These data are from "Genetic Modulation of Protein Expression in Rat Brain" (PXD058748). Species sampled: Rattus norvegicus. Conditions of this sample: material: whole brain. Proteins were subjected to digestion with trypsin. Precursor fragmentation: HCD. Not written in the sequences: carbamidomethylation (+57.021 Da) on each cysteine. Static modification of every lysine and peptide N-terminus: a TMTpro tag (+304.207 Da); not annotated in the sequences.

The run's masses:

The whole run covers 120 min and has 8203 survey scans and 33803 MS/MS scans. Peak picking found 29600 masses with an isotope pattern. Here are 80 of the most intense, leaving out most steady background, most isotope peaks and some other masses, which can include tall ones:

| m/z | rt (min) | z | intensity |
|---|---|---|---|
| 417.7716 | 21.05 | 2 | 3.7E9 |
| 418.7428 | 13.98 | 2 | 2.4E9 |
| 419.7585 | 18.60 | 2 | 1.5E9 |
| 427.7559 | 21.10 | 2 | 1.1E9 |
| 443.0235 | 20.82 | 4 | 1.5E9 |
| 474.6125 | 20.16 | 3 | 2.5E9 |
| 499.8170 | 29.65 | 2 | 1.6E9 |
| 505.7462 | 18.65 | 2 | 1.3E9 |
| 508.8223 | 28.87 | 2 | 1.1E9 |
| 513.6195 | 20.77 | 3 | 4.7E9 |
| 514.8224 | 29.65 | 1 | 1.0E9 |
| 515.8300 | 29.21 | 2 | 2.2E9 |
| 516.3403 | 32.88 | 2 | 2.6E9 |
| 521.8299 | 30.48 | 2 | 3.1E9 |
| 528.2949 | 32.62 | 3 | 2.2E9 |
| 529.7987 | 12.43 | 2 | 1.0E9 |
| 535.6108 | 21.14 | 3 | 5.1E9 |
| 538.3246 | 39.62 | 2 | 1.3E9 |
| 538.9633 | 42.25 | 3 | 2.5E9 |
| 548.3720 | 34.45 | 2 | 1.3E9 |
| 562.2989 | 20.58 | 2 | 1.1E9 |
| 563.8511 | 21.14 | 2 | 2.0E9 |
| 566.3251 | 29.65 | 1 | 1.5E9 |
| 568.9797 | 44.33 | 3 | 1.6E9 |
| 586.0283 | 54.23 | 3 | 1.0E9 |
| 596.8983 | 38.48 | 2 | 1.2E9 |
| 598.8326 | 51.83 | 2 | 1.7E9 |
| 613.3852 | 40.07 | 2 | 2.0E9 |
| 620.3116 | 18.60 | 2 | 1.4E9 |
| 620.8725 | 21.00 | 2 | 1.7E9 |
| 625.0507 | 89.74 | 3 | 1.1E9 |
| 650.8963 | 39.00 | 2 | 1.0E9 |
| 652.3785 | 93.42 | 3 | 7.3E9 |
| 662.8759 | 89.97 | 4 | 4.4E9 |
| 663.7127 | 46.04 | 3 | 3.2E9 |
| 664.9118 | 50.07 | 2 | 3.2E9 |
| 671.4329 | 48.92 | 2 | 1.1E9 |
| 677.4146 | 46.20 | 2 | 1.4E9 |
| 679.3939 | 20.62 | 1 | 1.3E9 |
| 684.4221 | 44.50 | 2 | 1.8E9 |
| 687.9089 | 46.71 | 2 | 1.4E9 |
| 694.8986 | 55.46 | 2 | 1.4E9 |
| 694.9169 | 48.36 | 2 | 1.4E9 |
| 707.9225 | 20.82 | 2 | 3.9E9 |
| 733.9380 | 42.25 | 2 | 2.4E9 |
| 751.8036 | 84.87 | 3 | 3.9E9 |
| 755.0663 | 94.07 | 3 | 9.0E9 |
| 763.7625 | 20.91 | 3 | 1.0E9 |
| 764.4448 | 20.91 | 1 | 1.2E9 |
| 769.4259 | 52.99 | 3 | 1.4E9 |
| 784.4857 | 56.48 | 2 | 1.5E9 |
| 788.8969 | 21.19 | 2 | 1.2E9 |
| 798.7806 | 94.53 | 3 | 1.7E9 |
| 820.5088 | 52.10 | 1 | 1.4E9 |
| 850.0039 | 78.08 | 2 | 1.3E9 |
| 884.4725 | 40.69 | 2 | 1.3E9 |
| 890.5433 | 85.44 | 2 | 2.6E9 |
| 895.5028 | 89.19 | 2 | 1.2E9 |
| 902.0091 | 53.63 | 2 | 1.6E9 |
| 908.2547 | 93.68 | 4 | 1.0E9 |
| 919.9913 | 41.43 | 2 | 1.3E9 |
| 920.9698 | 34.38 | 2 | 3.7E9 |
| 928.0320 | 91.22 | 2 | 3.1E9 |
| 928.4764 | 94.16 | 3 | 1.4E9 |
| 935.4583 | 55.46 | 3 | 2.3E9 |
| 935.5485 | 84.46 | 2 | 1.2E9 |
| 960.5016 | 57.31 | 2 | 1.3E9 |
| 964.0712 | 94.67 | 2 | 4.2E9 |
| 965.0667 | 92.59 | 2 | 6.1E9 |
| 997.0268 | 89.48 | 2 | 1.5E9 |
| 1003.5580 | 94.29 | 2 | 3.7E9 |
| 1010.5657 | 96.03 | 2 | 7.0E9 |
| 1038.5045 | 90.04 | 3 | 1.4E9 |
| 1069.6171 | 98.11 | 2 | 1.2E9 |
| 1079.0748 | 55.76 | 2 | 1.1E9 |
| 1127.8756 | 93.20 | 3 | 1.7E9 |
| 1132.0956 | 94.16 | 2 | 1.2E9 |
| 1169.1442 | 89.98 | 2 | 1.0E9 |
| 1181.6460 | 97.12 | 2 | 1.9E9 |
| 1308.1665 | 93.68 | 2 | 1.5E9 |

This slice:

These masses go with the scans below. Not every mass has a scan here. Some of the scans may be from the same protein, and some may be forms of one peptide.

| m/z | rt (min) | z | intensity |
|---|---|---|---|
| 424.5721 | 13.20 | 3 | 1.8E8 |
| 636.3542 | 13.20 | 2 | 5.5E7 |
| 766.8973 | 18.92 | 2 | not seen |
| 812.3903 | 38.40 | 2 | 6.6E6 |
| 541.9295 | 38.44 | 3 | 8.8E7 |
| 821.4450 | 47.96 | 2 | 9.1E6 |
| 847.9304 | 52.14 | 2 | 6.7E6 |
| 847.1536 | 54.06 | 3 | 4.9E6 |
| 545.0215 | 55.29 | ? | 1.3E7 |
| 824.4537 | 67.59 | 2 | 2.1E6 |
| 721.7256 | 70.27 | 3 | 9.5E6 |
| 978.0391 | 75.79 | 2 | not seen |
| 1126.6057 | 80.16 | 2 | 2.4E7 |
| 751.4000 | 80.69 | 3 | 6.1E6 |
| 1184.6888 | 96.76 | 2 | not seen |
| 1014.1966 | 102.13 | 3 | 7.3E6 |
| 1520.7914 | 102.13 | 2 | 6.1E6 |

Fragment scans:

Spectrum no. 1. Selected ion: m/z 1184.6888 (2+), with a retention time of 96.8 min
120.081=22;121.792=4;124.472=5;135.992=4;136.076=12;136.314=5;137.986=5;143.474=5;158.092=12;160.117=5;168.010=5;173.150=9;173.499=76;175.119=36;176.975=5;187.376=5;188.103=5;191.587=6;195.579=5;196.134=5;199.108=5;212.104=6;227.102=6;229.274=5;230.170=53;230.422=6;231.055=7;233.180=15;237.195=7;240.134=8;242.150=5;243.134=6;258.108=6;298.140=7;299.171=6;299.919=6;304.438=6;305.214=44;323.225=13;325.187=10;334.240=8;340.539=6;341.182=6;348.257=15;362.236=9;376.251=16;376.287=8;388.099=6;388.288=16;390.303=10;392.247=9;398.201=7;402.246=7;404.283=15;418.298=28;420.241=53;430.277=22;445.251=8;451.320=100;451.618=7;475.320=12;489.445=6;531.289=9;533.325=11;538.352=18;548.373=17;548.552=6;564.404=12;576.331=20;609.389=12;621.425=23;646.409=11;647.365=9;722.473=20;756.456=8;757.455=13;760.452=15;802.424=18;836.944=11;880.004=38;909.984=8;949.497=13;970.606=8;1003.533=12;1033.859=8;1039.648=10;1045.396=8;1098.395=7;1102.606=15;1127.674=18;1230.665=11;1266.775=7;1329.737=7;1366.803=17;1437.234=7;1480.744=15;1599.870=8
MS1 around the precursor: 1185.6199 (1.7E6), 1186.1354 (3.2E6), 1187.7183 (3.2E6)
Ranking:
- DLLNENVQVGLLFASK 0.99
Peak identities: y1 451.320 | b1 420.241 | cleaved tag 305.214 | Imm-F 120.081 | y2 538.352 | b7 1102.606 | b4 760.452 | y3 609.389 | b6 1003.533 | b8 1230.665 | b2 533.325 | b3 646.409 | y7 1039.648 | a1 392.247 | y4 756.456 | y9 1266.775 | b9 1329.737

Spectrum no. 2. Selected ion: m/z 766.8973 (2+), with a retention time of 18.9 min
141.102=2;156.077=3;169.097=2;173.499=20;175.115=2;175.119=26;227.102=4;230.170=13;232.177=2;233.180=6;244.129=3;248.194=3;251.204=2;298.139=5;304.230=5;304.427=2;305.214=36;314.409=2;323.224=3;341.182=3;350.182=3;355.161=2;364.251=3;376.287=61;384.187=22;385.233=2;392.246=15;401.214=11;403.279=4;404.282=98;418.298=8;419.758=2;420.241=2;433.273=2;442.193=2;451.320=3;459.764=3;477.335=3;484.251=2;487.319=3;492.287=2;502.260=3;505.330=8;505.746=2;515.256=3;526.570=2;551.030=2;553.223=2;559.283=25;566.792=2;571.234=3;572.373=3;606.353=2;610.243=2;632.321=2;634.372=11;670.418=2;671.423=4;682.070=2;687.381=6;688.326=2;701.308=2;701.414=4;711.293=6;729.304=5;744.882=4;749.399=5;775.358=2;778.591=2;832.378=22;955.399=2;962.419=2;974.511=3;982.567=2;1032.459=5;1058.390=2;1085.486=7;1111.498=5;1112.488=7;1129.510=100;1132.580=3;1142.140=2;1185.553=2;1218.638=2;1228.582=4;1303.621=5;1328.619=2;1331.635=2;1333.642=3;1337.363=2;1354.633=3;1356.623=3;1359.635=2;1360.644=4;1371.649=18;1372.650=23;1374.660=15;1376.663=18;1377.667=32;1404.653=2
Ranking:
- VPAEGSEGTPER 0.99
Peak identities: y11 1129.510 | b1 404.282 | a1 376.287 | cleaved tag 305.214 | y1 175.119 | y5 559.283 | y8 832.378 | y3-NH3 384.187 | y3 401.214 | y11-NH3 1112.488 | y11-H2O 1111.498 | y10 1032.459 | internal PAE 298.139 | b4 701.414 | internal PE 227.102 | b7 974.511 | b9 1132.580 | internal PAEGSE 571.234 | y4 502.260 | b3 572.373 | y6 688.326 | y7 775.358 | internal PAEG 355.161 | y4-H2O 484.251 | internal PA-CO 141.102 | internal PA 169.097 | internal PAEGS 442.193

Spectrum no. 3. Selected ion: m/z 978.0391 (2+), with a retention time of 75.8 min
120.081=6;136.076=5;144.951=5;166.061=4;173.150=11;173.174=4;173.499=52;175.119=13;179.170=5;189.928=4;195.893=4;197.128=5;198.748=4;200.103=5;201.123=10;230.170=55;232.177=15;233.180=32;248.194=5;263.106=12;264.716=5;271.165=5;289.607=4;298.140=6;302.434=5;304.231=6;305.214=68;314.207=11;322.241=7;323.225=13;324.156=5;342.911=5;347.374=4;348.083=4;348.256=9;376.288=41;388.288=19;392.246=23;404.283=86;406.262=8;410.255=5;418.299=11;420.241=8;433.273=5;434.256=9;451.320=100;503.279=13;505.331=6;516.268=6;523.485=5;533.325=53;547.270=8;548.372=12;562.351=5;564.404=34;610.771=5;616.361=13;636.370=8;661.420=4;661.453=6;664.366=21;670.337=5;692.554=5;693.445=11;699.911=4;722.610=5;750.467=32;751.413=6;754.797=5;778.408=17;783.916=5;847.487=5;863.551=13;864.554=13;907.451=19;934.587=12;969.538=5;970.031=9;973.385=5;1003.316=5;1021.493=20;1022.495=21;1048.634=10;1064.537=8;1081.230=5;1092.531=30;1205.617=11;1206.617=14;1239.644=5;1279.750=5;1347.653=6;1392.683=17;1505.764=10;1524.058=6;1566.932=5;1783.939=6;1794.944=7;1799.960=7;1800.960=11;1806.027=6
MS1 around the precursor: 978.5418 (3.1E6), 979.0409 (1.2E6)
Ranking:
- VEMNENALGELK 0.99
Peak identities: y1 451.320 | b1 404.283 | cleaved tag 305.214 | b2 533.325 | a1 376.288 | y2 564.404 | y4 750.467 | b7 1092.531 | b3 664.366 | b6 isotope 1022.495 | b6 1021.493 | b5 907.451 | b4 778.408 | b8 isotope 1206.617 | y5 isotope 864.554 | y5 863.551 | y6 934.587 | b8 1205.617 | y3 693.445 | y7 1048.634 | a7 1064.537 | a3 636.370 | a2 505.331

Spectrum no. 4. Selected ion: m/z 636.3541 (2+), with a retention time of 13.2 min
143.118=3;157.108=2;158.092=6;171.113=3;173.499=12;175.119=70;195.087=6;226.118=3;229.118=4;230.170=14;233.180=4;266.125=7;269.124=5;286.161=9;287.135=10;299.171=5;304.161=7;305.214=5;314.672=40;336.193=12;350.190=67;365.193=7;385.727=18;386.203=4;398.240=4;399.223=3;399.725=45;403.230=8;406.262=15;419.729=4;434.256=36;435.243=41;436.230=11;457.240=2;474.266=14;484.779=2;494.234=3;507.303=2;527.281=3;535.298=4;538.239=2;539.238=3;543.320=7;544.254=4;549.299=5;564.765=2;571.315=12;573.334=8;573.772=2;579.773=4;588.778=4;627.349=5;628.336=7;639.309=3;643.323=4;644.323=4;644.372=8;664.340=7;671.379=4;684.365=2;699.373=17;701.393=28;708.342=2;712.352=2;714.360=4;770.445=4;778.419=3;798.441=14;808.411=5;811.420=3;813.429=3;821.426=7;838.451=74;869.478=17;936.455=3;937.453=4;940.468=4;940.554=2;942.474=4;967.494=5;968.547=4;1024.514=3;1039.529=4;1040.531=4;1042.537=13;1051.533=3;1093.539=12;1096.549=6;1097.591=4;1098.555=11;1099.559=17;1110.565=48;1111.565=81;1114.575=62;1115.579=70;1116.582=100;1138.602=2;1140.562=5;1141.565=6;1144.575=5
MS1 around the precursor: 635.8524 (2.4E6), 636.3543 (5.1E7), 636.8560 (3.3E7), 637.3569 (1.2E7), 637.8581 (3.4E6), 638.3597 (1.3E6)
Ranking:
- EHGAVAVER 0.99
Peak identities: y8 838.451 | y1 175.119 | b4++ 350.190 | b5++ 399.725 | b6++ 435.243 | b1 434.256 | y7 701.393 | b6 869.478 | b4 699.373 | a1 406.262 | b5 798.441 | y4 474.266 | b2 571.315 | y2-NH3 287.135 | y5 573.334 | y6 644.372 | y3 403.230 | internal HGAV 365.193 | y8-NH3 821.426 | a2 543.320 | b3 628.336 | internal HGA 266.125 | y2 304.161 | y1-NH3 158.092 | internal HG 195.087 | cleaved tag 305.214 | internal GAVA 299.171 | precursor-H2O++ 627.349 | b8++ 549.299 | y8++ 419.729 | y3-NH3 386.203 | b7 968.547 | internal VE 229.118 | a4 671.379 | b8 1097.591 | a5 770.445 | internal AV-CO 143.118 | internal VAVE 399.223 | internal AV 171.113 | y7-NH3 684.365 | y4-NH3 457.240 | b7++ 484.779 | a7 940.554 | y1-H2O 157.108

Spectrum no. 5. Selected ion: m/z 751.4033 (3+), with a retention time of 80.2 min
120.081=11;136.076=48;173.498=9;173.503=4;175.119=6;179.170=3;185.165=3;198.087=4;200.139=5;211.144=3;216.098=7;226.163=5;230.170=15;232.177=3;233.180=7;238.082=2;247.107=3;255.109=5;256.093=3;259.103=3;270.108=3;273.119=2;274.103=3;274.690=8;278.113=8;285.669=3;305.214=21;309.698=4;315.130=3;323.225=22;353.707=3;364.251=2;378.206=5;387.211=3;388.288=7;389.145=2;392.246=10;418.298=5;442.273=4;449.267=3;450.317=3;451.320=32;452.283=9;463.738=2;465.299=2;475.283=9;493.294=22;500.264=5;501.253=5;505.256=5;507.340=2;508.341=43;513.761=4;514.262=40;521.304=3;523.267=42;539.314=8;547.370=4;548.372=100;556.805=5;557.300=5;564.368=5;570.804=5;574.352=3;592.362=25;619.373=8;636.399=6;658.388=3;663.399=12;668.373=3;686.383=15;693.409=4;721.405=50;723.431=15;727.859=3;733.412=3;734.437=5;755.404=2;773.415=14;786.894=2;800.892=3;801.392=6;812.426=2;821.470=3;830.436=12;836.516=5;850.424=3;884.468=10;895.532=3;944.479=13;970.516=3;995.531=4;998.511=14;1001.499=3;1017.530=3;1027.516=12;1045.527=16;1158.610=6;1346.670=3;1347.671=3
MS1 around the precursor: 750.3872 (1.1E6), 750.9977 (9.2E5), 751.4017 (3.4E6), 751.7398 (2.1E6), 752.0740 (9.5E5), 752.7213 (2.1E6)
Ranking:
- FSFSGNTLVSSSADPK 0.99
Peak identities: y2 548.372 | y1 451.320 | cleaved tag 305.214 | b7 1045.527 | b3 686.383 | b4 773.415 | b6 944.479 | b5 830.436 | b7-H2O 1027.516 | y3 663.399 | Imm-F 120.081 | b1 452.283 | b2 539.314 | y2++ 274.690 | b8 1158.610 | y4 734.437 | y1++ 226.163 | internal GNT-H2O 255.109 | y7 995.531 | b3-H2O 668.373 | a7 1017.530 | internal SAD 274.103 | b2-H2O 521.304 | internal SGN 259.103 | a3 658.388 | y5 821.470 | internal SAD-H2O 256.093 | b4-H2O 755.404 | b5-H2O 812.426 | internal GNT 273.119

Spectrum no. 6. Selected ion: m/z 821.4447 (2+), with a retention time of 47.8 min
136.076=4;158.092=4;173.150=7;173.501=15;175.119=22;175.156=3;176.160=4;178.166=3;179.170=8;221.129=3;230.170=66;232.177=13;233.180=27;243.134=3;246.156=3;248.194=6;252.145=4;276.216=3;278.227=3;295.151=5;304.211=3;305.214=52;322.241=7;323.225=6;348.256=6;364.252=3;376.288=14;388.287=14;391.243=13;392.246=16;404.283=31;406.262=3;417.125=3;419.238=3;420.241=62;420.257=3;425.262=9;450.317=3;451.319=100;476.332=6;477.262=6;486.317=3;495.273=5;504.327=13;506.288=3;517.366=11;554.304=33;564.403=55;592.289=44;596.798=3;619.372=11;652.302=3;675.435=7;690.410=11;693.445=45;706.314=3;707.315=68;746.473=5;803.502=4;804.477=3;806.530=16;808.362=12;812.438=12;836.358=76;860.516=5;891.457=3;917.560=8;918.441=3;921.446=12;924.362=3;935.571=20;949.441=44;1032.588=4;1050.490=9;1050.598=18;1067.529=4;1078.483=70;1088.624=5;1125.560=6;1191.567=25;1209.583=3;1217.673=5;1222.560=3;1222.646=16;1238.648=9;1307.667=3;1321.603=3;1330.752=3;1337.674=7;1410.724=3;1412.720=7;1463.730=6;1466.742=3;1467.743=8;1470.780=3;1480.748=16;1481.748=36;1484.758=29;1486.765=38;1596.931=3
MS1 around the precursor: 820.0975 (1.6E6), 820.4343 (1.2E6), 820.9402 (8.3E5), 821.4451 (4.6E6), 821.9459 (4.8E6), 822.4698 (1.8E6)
Ranking:
- DGDDEIELK 0.99
Peak identities: y1 451.319 | b5 836.358 | b7 1078.483 | b4 707.315 | b1 420.241 | y2 564.403 | cleaved tag 305.214 | y3 693.445 | b3 592.289 | b6 949.441 | b8 1191.567 | y5 935.571 | y6 1050.598 | y8 1222.646 | y4 806.530 | a1 392.246 | precursor-H2O++ 812.438 | a5 808.362 | a6 921.446 | a7 1050.490 | y5-H2O 917.560 | y3-H2O 675.435 | b2 477.262 | y6-H2O 1032.588 | internal EI 243.134 | internal GDDE 417.125

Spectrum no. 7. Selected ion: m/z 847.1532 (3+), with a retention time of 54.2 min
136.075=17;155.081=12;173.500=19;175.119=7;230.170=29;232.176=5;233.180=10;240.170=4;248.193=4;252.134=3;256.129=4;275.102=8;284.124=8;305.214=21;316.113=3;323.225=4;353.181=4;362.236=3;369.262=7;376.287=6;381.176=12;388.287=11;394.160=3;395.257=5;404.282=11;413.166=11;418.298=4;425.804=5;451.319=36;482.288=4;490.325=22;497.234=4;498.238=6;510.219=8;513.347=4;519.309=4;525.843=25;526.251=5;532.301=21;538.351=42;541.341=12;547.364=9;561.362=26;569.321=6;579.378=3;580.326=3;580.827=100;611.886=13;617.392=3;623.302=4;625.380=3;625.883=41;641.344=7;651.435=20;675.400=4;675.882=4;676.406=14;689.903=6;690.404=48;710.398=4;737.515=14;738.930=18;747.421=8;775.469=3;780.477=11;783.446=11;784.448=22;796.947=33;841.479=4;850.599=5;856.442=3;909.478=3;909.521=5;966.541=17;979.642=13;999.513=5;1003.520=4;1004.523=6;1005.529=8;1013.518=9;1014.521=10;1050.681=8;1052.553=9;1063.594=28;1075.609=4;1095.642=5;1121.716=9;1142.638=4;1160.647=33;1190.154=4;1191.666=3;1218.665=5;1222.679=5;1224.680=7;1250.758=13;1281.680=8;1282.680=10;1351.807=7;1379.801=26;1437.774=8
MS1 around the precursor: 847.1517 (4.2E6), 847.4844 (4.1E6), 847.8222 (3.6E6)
Ranking:
- KLEAAEEPPGEELSK 0.99
Peak identities: y8++ 580.827 | b7++ 690.404 | y2 538.351 | b6++ 625.883 | y1 451.319 | y8 1160.647 | y7 1063.594 | b5++ 561.362 | b7 1379.801 | b4++ 525.843 | b3++ 490.325 | cleaved tag 305.214 | y7++ 532.301 | y3 651.435 | b8++ 738.930 | y6 966.541 | b1 737.515 | b3 979.642 | b6 1250.758 | internal PG 155.081 | internal EPPG 381.176 | y4 780.477 | internal PGEE 413.166 | b5 1121.716 | internal PGE 284.124 | b4 1050.681 | internal PPGEE 510.219 | a7 1351.807 | b1++ 369.262 | b2 850.599 | b2++ 425.804 | y5 909.521 | internal PGEEL 526.251 | y8-H2O 1142.638 | internal PPGEEL 623.302 | precursor-NH3+++ 841.479 | internal PPG 252.134 | internal GEE 316.113

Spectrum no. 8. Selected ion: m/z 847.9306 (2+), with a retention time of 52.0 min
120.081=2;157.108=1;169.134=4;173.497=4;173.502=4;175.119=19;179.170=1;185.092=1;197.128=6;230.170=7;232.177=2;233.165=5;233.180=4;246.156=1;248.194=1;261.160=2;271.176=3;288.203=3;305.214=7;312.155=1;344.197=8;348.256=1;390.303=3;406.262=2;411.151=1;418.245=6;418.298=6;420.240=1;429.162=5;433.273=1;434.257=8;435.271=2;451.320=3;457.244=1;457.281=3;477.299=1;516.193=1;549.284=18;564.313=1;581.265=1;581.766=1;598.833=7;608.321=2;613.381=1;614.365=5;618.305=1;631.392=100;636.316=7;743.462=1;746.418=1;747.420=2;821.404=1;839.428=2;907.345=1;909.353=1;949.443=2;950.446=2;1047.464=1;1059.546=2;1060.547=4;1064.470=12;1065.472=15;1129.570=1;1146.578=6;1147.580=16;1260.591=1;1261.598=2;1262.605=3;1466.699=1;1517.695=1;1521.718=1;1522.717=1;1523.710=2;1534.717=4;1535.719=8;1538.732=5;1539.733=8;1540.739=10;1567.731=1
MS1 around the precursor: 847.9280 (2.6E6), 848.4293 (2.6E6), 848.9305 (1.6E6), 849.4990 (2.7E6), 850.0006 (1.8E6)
Ranking:
- EDSPSEDPVFLR 0.99
Peak identities: y5 631.392 | y1 175.119 | b2 549.284 | b7 isotope 1065.472 | b7 1064.470 | internal PVF 344.197 | b1 434.257 | b3 636.316 | cleaved tag 305.214 | internal PV 197.128 | y3-NH3 418.245 | y10 1146.578 | internal FL-CO 233.165 | internal PSED 429.162 | y5-NH3 614.365 | internal PV-CO 169.134 | y2 288.203 | y2-NH3 271.176 | internal PVFL 457.281 | a1 406.262 | y3 435.271 | internal FL 261.160 | b6 isotope 950.446 | b6 949.443 | y11 1261.598 | Imm-F 120.081 | y9 1059.546 | a3 608.321 | internal DPV 312.155 | y1-H2O 157.108 | y6 746.418 | internal SP 185.092 | b9 1260.591 | b3-H2O 618.305

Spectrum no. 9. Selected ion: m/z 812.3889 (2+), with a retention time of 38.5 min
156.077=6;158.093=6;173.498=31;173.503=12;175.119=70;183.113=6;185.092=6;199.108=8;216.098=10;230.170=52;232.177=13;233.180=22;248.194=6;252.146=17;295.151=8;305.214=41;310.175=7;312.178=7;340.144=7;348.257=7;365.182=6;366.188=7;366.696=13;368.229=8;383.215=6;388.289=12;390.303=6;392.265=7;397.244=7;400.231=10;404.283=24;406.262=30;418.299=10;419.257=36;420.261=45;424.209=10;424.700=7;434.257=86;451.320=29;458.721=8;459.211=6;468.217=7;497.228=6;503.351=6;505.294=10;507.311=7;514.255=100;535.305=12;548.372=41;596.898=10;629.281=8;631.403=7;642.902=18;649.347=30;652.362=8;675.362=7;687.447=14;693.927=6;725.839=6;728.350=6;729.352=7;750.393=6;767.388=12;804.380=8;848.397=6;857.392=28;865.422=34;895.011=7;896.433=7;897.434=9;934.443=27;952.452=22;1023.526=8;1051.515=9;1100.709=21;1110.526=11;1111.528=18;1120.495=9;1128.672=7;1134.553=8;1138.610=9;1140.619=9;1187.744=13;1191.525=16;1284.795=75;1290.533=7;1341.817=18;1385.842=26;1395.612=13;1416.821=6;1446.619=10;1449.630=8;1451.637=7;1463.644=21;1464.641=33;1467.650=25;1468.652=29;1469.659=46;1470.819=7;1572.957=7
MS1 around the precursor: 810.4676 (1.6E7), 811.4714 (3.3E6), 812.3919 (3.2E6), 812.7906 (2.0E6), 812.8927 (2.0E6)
Ranking:
- EAFDEVDMAHR 0.99
Peak identities: y4 514.255 | b1 434.257 | y1 175.119 | cleaved tag 305.214 | a1 406.262 | y7 857.392 | b4 767.388 | b7 1110.526 | b2 505.294 | b3 652.362 | y5 629.281 | y2-NH3 295.151 | y3-NH3 366.188 | internal MAH 340.144 | b5 896.433 | y2 312.178 | y1-NH3 158.093 | y3 383.215 | y4-NH3 497.228 | y6 728.350
Likely also present: ETNTDSVTPSPTVVRPK [z=3] - y1 451.320 | b2 535.305 | y2 548.372 | b3 649.347 | b4 750.393 | b5 865.422 | b6 952.452 | b7 1051.515 | y7 1100.709 | y8 1187.744 | y9 1284.795 | y10 1385.842

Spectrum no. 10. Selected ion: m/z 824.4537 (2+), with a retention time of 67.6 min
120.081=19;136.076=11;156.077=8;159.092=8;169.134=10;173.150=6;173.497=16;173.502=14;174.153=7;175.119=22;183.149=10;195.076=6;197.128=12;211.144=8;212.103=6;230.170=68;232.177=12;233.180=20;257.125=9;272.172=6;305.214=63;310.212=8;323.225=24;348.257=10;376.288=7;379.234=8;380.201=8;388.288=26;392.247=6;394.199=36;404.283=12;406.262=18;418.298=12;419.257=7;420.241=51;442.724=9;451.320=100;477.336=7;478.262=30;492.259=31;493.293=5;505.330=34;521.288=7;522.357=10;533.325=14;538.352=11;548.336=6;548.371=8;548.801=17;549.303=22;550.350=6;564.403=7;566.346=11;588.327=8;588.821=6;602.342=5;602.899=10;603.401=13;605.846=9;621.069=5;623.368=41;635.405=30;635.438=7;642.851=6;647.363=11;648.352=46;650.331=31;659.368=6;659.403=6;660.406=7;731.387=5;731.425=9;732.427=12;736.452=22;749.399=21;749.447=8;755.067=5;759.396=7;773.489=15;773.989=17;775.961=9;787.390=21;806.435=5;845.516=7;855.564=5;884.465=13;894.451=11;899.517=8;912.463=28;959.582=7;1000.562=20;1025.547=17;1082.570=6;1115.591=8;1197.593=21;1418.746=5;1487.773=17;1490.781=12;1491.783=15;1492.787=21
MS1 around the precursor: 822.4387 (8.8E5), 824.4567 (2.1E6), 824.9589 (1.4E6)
Ranking:
- DLDTYLGDK 0.99
Peak identities: y1 451.320 | cleaved tag 305.214 | b1 420.241 | b3 648.352 | y3 623.368 | a2 505.330 | b5 912.463 | y4 736.452 | b4 749.399 | b8 1197.593 | y6 1000.562 | b6 1025.547 | b2 533.325 | a5 884.465 | y2 566.346 | Imm-Y 136.076 | b5-H2O 894.451 | y5 899.517 | y7 1115.591 | a1 392.247 | b7 1082.570 | y2-H2O 548.336 | b4-H2O 731.387

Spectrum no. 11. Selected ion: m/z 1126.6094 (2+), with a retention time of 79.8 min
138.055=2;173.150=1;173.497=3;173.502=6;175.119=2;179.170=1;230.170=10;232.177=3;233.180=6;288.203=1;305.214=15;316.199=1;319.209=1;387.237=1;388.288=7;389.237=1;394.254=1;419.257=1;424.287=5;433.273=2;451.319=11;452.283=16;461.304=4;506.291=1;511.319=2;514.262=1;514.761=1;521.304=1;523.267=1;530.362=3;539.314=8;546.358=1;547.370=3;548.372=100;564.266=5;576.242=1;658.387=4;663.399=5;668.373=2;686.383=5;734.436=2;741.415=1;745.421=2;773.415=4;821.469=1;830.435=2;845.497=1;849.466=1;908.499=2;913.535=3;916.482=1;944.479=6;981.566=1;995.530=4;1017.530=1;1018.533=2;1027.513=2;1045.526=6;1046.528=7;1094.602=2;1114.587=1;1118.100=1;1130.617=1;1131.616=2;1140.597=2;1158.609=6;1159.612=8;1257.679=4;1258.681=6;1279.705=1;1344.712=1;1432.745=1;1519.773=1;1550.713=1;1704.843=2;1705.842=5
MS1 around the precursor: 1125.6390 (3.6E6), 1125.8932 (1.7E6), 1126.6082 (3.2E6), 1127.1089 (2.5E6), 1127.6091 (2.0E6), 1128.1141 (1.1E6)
Same neutral mass as scan 5, at another charge and at about the same time. The peaks in common include scan 5's b7, b8, y1, y2, y3, y4, y5 and y7.
Ranking:
- FSFSGNTLVSSSADPK 0.99
Peak identities: y2 548.372 | b1 452.283 | cleaved tag 305.214 | y1 451.319 | b8 isotope 1159.612 | b2 539.314 | b7 isotope 1046.528 | b8 1158.609 | b6 944.479 | b7 1045.526 | b9 isotope 1258.681 | b3 686.383 | a1 424.287 | y3 663.399 | b9 1257.679 | b4 773.415 | a3 658.387 | y7 995.530 | y2-H2O 530.362 | b5 830.435 | b8-H2O 1140.597 | y8 1094.602 | y4 734.436 | b3-H2O 668.373 | b7-H2O 1027.513 | a2 511.319 | a4 745.421 | y6 908.499 | b14 1704.843 | precursor-NH3++ 1118.100 | y5 821.469 | a8 1130.617 | b10 1344.712 | a6 916.482 | b2-H2O 521.304 | a7 1017.530

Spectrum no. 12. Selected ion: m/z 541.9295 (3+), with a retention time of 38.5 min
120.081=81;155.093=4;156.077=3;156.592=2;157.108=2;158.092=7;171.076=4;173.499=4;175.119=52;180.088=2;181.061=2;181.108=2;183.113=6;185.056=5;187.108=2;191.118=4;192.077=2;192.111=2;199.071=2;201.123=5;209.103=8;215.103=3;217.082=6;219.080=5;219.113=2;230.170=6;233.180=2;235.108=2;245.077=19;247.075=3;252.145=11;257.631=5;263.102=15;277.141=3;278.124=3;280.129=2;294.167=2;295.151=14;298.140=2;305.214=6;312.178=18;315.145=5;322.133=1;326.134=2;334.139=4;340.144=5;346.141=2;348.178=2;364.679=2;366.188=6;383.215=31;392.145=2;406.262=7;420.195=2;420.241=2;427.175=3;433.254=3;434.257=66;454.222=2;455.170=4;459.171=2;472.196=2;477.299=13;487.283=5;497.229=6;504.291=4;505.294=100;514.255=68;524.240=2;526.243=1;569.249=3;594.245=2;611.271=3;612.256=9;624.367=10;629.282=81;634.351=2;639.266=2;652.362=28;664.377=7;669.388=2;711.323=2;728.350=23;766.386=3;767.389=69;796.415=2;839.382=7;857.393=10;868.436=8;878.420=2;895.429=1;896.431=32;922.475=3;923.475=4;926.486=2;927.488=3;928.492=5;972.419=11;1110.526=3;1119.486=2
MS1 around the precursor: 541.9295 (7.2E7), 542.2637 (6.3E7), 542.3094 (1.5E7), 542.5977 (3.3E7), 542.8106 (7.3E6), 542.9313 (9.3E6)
The same neutral mass as scan 9, in a different charge state and at about the same time. Recurring here: scan 9's b7, y1, y2, y3, y4, y5, y6 and y7.
Ranking:
- EAFDEVDMAHR 0.99
Peak identities: b2 505.294 | y5 629.282 | Imm-F 120.081 | b4 767.389 | y4 514.255 | b1 434.257 | y1 175.119 | b5 896.431 | y3 383.215 | b3 652.362 | y6 728.350 | internal DE 245.077 | y2 312.178 | internal FD 263.102 | y2-NH3 295.151 | a2 477.299 | y8 972.419 | a3 624.367 | y7 857.393 | y5-NH3 612.256 | a5 868.436 | internal AH 209.103 | a1 406.262 | y7-H2O 839.382 | y1-NH3 158.092 | cleaved tag 305.214 | internal DE-CO 217.082 | y3-NH3 366.188 | y4-NH3 497.229 | y4++ 257.631 | b2-H2O 487.283 | internal DM-CO 219.080 | y5++ 315.145 | internal MAH 340.144 | internal AFD 334.139 | internal AF-CO 191.118 | internal DMAH 455.170 | b7 1110.526 | internal VD 215.103 | y5-H2O 611.271 | internal DM 247.075 | y3++ 192.111 | b3-H2O 634.351 | y6-NH3 711.323 | y7-H2O++ 420.195 | internal AF 219.113 | y2-H2O 294.167 | internal FD-CO 235.108 | internal FDE 392.145 | y6++ 364.679 | y2++ 156.592 | internal AH-CO 181.108 | internal VD-CO 187.108 | internal DEVD 459.171 | y1-H2O 157.108 | internal VDM 346.141 | y9 1119.486 | b5-H2O 878.420

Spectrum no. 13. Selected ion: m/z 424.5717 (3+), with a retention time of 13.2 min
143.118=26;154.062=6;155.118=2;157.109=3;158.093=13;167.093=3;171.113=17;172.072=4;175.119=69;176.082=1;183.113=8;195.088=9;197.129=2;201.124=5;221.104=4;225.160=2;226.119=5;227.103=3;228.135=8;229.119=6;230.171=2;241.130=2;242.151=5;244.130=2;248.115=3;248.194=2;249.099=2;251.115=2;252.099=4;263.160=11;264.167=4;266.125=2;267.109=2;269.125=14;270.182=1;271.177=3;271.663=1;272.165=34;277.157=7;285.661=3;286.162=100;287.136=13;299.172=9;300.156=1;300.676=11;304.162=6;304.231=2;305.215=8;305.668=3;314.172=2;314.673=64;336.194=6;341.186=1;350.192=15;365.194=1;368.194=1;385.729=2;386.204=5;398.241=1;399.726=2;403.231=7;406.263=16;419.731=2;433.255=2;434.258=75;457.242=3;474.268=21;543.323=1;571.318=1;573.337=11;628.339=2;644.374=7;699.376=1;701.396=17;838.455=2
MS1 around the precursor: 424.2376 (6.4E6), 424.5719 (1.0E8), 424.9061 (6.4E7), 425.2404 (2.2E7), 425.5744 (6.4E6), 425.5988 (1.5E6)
Same neutral mass as scan 4, in a different charge state and at about the same time. Shared peaks include that scan's y2, y3, y4, y5, y6, y7, y8 and y8++.
Ranking:
- EHGAVAVER 0.99
Peak identities: b2++ 286.162 | b1 434.258 | y1 175.119 | b3++ 314.673 | internal AV-CO 143.118 | y4 474.268 | internal AV 171.113 | y7 701.396 | a1 406.263 | b4++ 350.192 | y1-NH3 158.093 | y2-NH3 287.136 | y5 573.337 | internal HG 195.088 | internal GAVA 299.172 | cleaved tag 305.215 | internal GAV 228.135 | y3 403.231 | b2-H2O++ 277.157 | y6 644.374 | y2 304.162 | internal VE 229.119 | internal VE-CO 201.124 | internal AVA 242.151 | y3-NH3 386.204 | b3-H2O++ 305.668 | internal HG-CO 167.093 | y4-NH3 457.242 | y1-H2O 157.109 | y8++ 419.731 | y8 838.455 | internal HGA 266.125 | b5++ 399.726 | b3 628.339 | b2 571.318 | b4-H2O++ 341.186 | internal HGAV 365.194 | b4 699.376 | internal AVE 300.156 | a2 543.323 | internal VAV 270.182

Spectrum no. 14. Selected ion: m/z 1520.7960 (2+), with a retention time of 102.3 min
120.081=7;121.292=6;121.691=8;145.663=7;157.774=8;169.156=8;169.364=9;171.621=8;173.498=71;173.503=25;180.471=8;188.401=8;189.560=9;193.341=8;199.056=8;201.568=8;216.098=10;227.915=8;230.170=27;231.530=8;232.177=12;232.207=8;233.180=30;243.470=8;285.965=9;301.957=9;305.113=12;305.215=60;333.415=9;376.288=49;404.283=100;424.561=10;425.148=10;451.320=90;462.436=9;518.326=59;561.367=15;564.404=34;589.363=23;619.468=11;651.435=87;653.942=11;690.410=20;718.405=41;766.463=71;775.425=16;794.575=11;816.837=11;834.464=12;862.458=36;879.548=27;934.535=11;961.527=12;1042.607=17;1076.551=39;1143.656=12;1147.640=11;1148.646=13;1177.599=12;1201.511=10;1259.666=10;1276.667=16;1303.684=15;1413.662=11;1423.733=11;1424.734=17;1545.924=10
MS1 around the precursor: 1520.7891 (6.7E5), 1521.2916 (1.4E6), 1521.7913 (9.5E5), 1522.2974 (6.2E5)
Ranking:
- VNAEGSVDTVFSQVCTYLDSLK 0.99
Peak identities: b1 404.283 | y1 451.320 | y3 651.435 | y4 766.463 | cleaved tag 305.215 | b2 518.326 | a1 376.288 | b4 718.405 | b8 1076.551 | b6 862.458 | y2 564.404 | y5 879.548 | b3 589.363 | a4 690.410 | b11 isotope 1424.734 | y6 1042.607 | b5 775.425 | b10 1276.667 | y8 1303.684 | a3 561.367 | b7 961.527 | b9 1177.599 | a6 834.464 | y7 1143.656 | b11 1423.733 | internal SQ 216.098 | internal CTY 425.148 | Imm-F 120.081

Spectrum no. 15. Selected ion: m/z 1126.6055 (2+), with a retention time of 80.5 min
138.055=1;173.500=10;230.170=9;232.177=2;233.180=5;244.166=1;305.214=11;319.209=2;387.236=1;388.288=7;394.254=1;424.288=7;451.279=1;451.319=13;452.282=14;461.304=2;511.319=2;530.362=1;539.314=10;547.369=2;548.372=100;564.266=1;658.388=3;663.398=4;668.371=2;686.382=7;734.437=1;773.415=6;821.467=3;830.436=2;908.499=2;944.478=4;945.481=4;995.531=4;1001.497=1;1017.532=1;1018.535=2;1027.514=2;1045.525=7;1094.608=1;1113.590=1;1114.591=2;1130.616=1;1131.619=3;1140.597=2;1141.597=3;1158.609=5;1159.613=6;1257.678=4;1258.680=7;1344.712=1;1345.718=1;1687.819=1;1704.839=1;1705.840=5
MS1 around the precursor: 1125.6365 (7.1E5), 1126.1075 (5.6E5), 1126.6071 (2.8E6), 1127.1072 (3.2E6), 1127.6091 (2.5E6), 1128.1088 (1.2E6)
The same precursor as scan 11. Recurring here: scan 11's y1, y2, y3, y4, y5, y6, y7 and y8.
Ranking:
- FSFSGNTLVSSSADPK 0.99
Peak identities: y2 548.372 | b1 452.282 | y1 451.319 | cleaved tag 305.214 | b2 539.314 | b7 1045.525 | b3 686.382 | a1 424.288 | b8 isotope 1159.613 | b4 773.415 | b8 1158.609 | b6 isotope 945.481 | b6 944.478 | b9 1257.678 | y3 663.398 | y7 995.531 | y5 821.467 | a3 658.388 | b8-H2O isotope 1141.597 | b8-H2O 1140.597 | b3-H2O 668.371 | y6 908.499 | b7-H2O 1027.514 | a2 511.319 | b5 830.436 | a7 isotope 1018.535 | y2-H2O 530.362 | b14 1704.839 | y8 1094.608 | a7 1017.532 | y4 734.437 | b10 isotope 1345.718 | b10 1344.712 | a8 1130.616 | b14-NH3 1687.819

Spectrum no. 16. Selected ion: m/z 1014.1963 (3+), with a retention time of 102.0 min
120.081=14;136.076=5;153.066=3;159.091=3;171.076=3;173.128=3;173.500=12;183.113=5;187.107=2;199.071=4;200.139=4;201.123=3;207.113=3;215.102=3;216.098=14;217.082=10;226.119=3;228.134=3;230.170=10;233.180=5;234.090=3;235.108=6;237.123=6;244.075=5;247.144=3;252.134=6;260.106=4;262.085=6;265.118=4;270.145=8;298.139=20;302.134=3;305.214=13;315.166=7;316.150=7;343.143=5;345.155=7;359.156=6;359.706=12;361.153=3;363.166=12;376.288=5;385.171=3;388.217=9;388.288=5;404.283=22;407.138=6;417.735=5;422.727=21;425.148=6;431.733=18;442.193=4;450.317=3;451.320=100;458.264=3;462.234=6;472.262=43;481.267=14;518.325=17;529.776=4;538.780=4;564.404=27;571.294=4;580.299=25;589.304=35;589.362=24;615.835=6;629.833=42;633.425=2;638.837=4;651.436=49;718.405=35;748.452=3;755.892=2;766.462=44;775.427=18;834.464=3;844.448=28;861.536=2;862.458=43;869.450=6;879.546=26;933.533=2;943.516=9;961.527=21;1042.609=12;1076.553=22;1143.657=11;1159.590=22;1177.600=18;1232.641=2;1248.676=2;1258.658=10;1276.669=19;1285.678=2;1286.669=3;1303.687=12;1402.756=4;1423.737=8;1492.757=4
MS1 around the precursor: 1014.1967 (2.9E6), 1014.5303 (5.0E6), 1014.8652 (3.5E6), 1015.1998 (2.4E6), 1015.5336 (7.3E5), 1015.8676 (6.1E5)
The same neutral mass as scan 14, at another charge and at about the same time. Shared peaks include that scan's y1, y2, y3, y4, y5, y6, y7 and y8.
Ranking:
- VNAEGSVDTVFSQVCTYLDSLK 0.99
Peak identities: y1 451.320 | y3 651.436 | y4 766.462 | b6 862.458 | b4 718.405 | b6-H2O 844.448 | y2 564.404 | y5 879.546 | b3 589.362 | b9-H2O 1159.590 | b1 404.283 | b8 1076.553 | b7 961.527 | internal VDT-H2O 298.139 | b10 1276.669 | b9 1177.600 | b5 775.427 | b2 518.325 | internal SQ 216.098 | Imm-F 120.081 | cleaved tag 305.214 | y6 1042.609 | y8 1303.687 | internal FSQ 363.166 | y7 1143.657 | b10-H2O 1258.658 | internal DT 217.082 | b7-H2O 943.516 | b11 1423.737 | internal SQV 315.166 | internal VDT 316.150 | internal FSQ-H2O 345.155 | internal CTY 425.148 | internal CT 262.085 | internal CTY-H2O 407.138 | internal FS 235.108 | internal VFSQ 462.234 | internal GSVD 359.156 | internal TY-CO 237.123 | internal VCT-H2O 343.143 | a1 376.288 | Imm-Y 136.076 | internal TV-H2O 183.113 | internal CT-H2O 244.075 | y9 1402.756 | internal TY 265.118 | internal VC 260.106 | internal QV-CO 200.139 | b12-H2O 1492.757 | internal DT-H2O 199.071 | y4-H2O 748.452 | internal CT-CO 234.090 | internal VF 247.144 | internal TV-CO 173.128 | internal VD 215.102 | internal TV 201.123 | a6 834.464 | internal SVD 302.134 | internal FS-CO 207.113 | internal VCT 361.153 | internal QV 228.134 | y8-NH3 1286.669 | y5-H2O 861.536 | a10 1248.676 | internal SV 187.107 | a7 933.533 | y3-H2O 633.425 | y8-H2O 1285.678

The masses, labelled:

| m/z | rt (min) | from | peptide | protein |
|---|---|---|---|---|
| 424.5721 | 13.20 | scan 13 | EHGAVAVER | Nsfl1c |
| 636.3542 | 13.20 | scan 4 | EHGAVAVER | Nsfl1c |
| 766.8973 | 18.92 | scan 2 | VPAEGSEGTPER | Epg5 |
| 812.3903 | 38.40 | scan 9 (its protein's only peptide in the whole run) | EAFDEVDMAHR | Adprs (rests on one peptide) |
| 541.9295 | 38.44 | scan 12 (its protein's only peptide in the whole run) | EAFDEVDMAHR | Adprs (rests on one peptide) |
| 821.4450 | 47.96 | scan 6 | DGDDEIELK | Epg5 |
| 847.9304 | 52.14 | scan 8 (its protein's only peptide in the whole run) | EDSPSEDPVFLR | Prkg1 (rests on one peptide) |
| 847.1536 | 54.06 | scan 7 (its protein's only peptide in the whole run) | KLEAAEEPPGEELSK | Cry2 (rests on one peptide) |
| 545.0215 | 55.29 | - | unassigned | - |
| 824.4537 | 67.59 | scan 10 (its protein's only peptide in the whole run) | DLDTYLGDK | Hpgds (rests on one peptide) |
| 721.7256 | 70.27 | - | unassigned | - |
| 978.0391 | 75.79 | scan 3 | VEMNENALGELK | Epg5 |
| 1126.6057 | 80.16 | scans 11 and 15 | FSFSGNTLVSSSADPK | Ganab |
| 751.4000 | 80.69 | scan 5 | FSFSGNTLVSSSADPK | Ganab |
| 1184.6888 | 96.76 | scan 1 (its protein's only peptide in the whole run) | DLLNENVQVGLLFASK | Slc18a2 (rests on one peptide) |
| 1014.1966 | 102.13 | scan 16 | VNAEGSVDTVFSQVCTYLDSLK | Ak1 |
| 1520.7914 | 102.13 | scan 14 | VNAEGSVDTVFSQVCTYLDSLK | Ak1 |

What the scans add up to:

- Scans 2, 3 and 6: 3 peptides of Ectopic P-granules 5 autophagy tethering factor (Epg5, A0A0G2JZ84). These scans cover residues 110-118, 352-363 and 1368-1379 of its 2575 residues.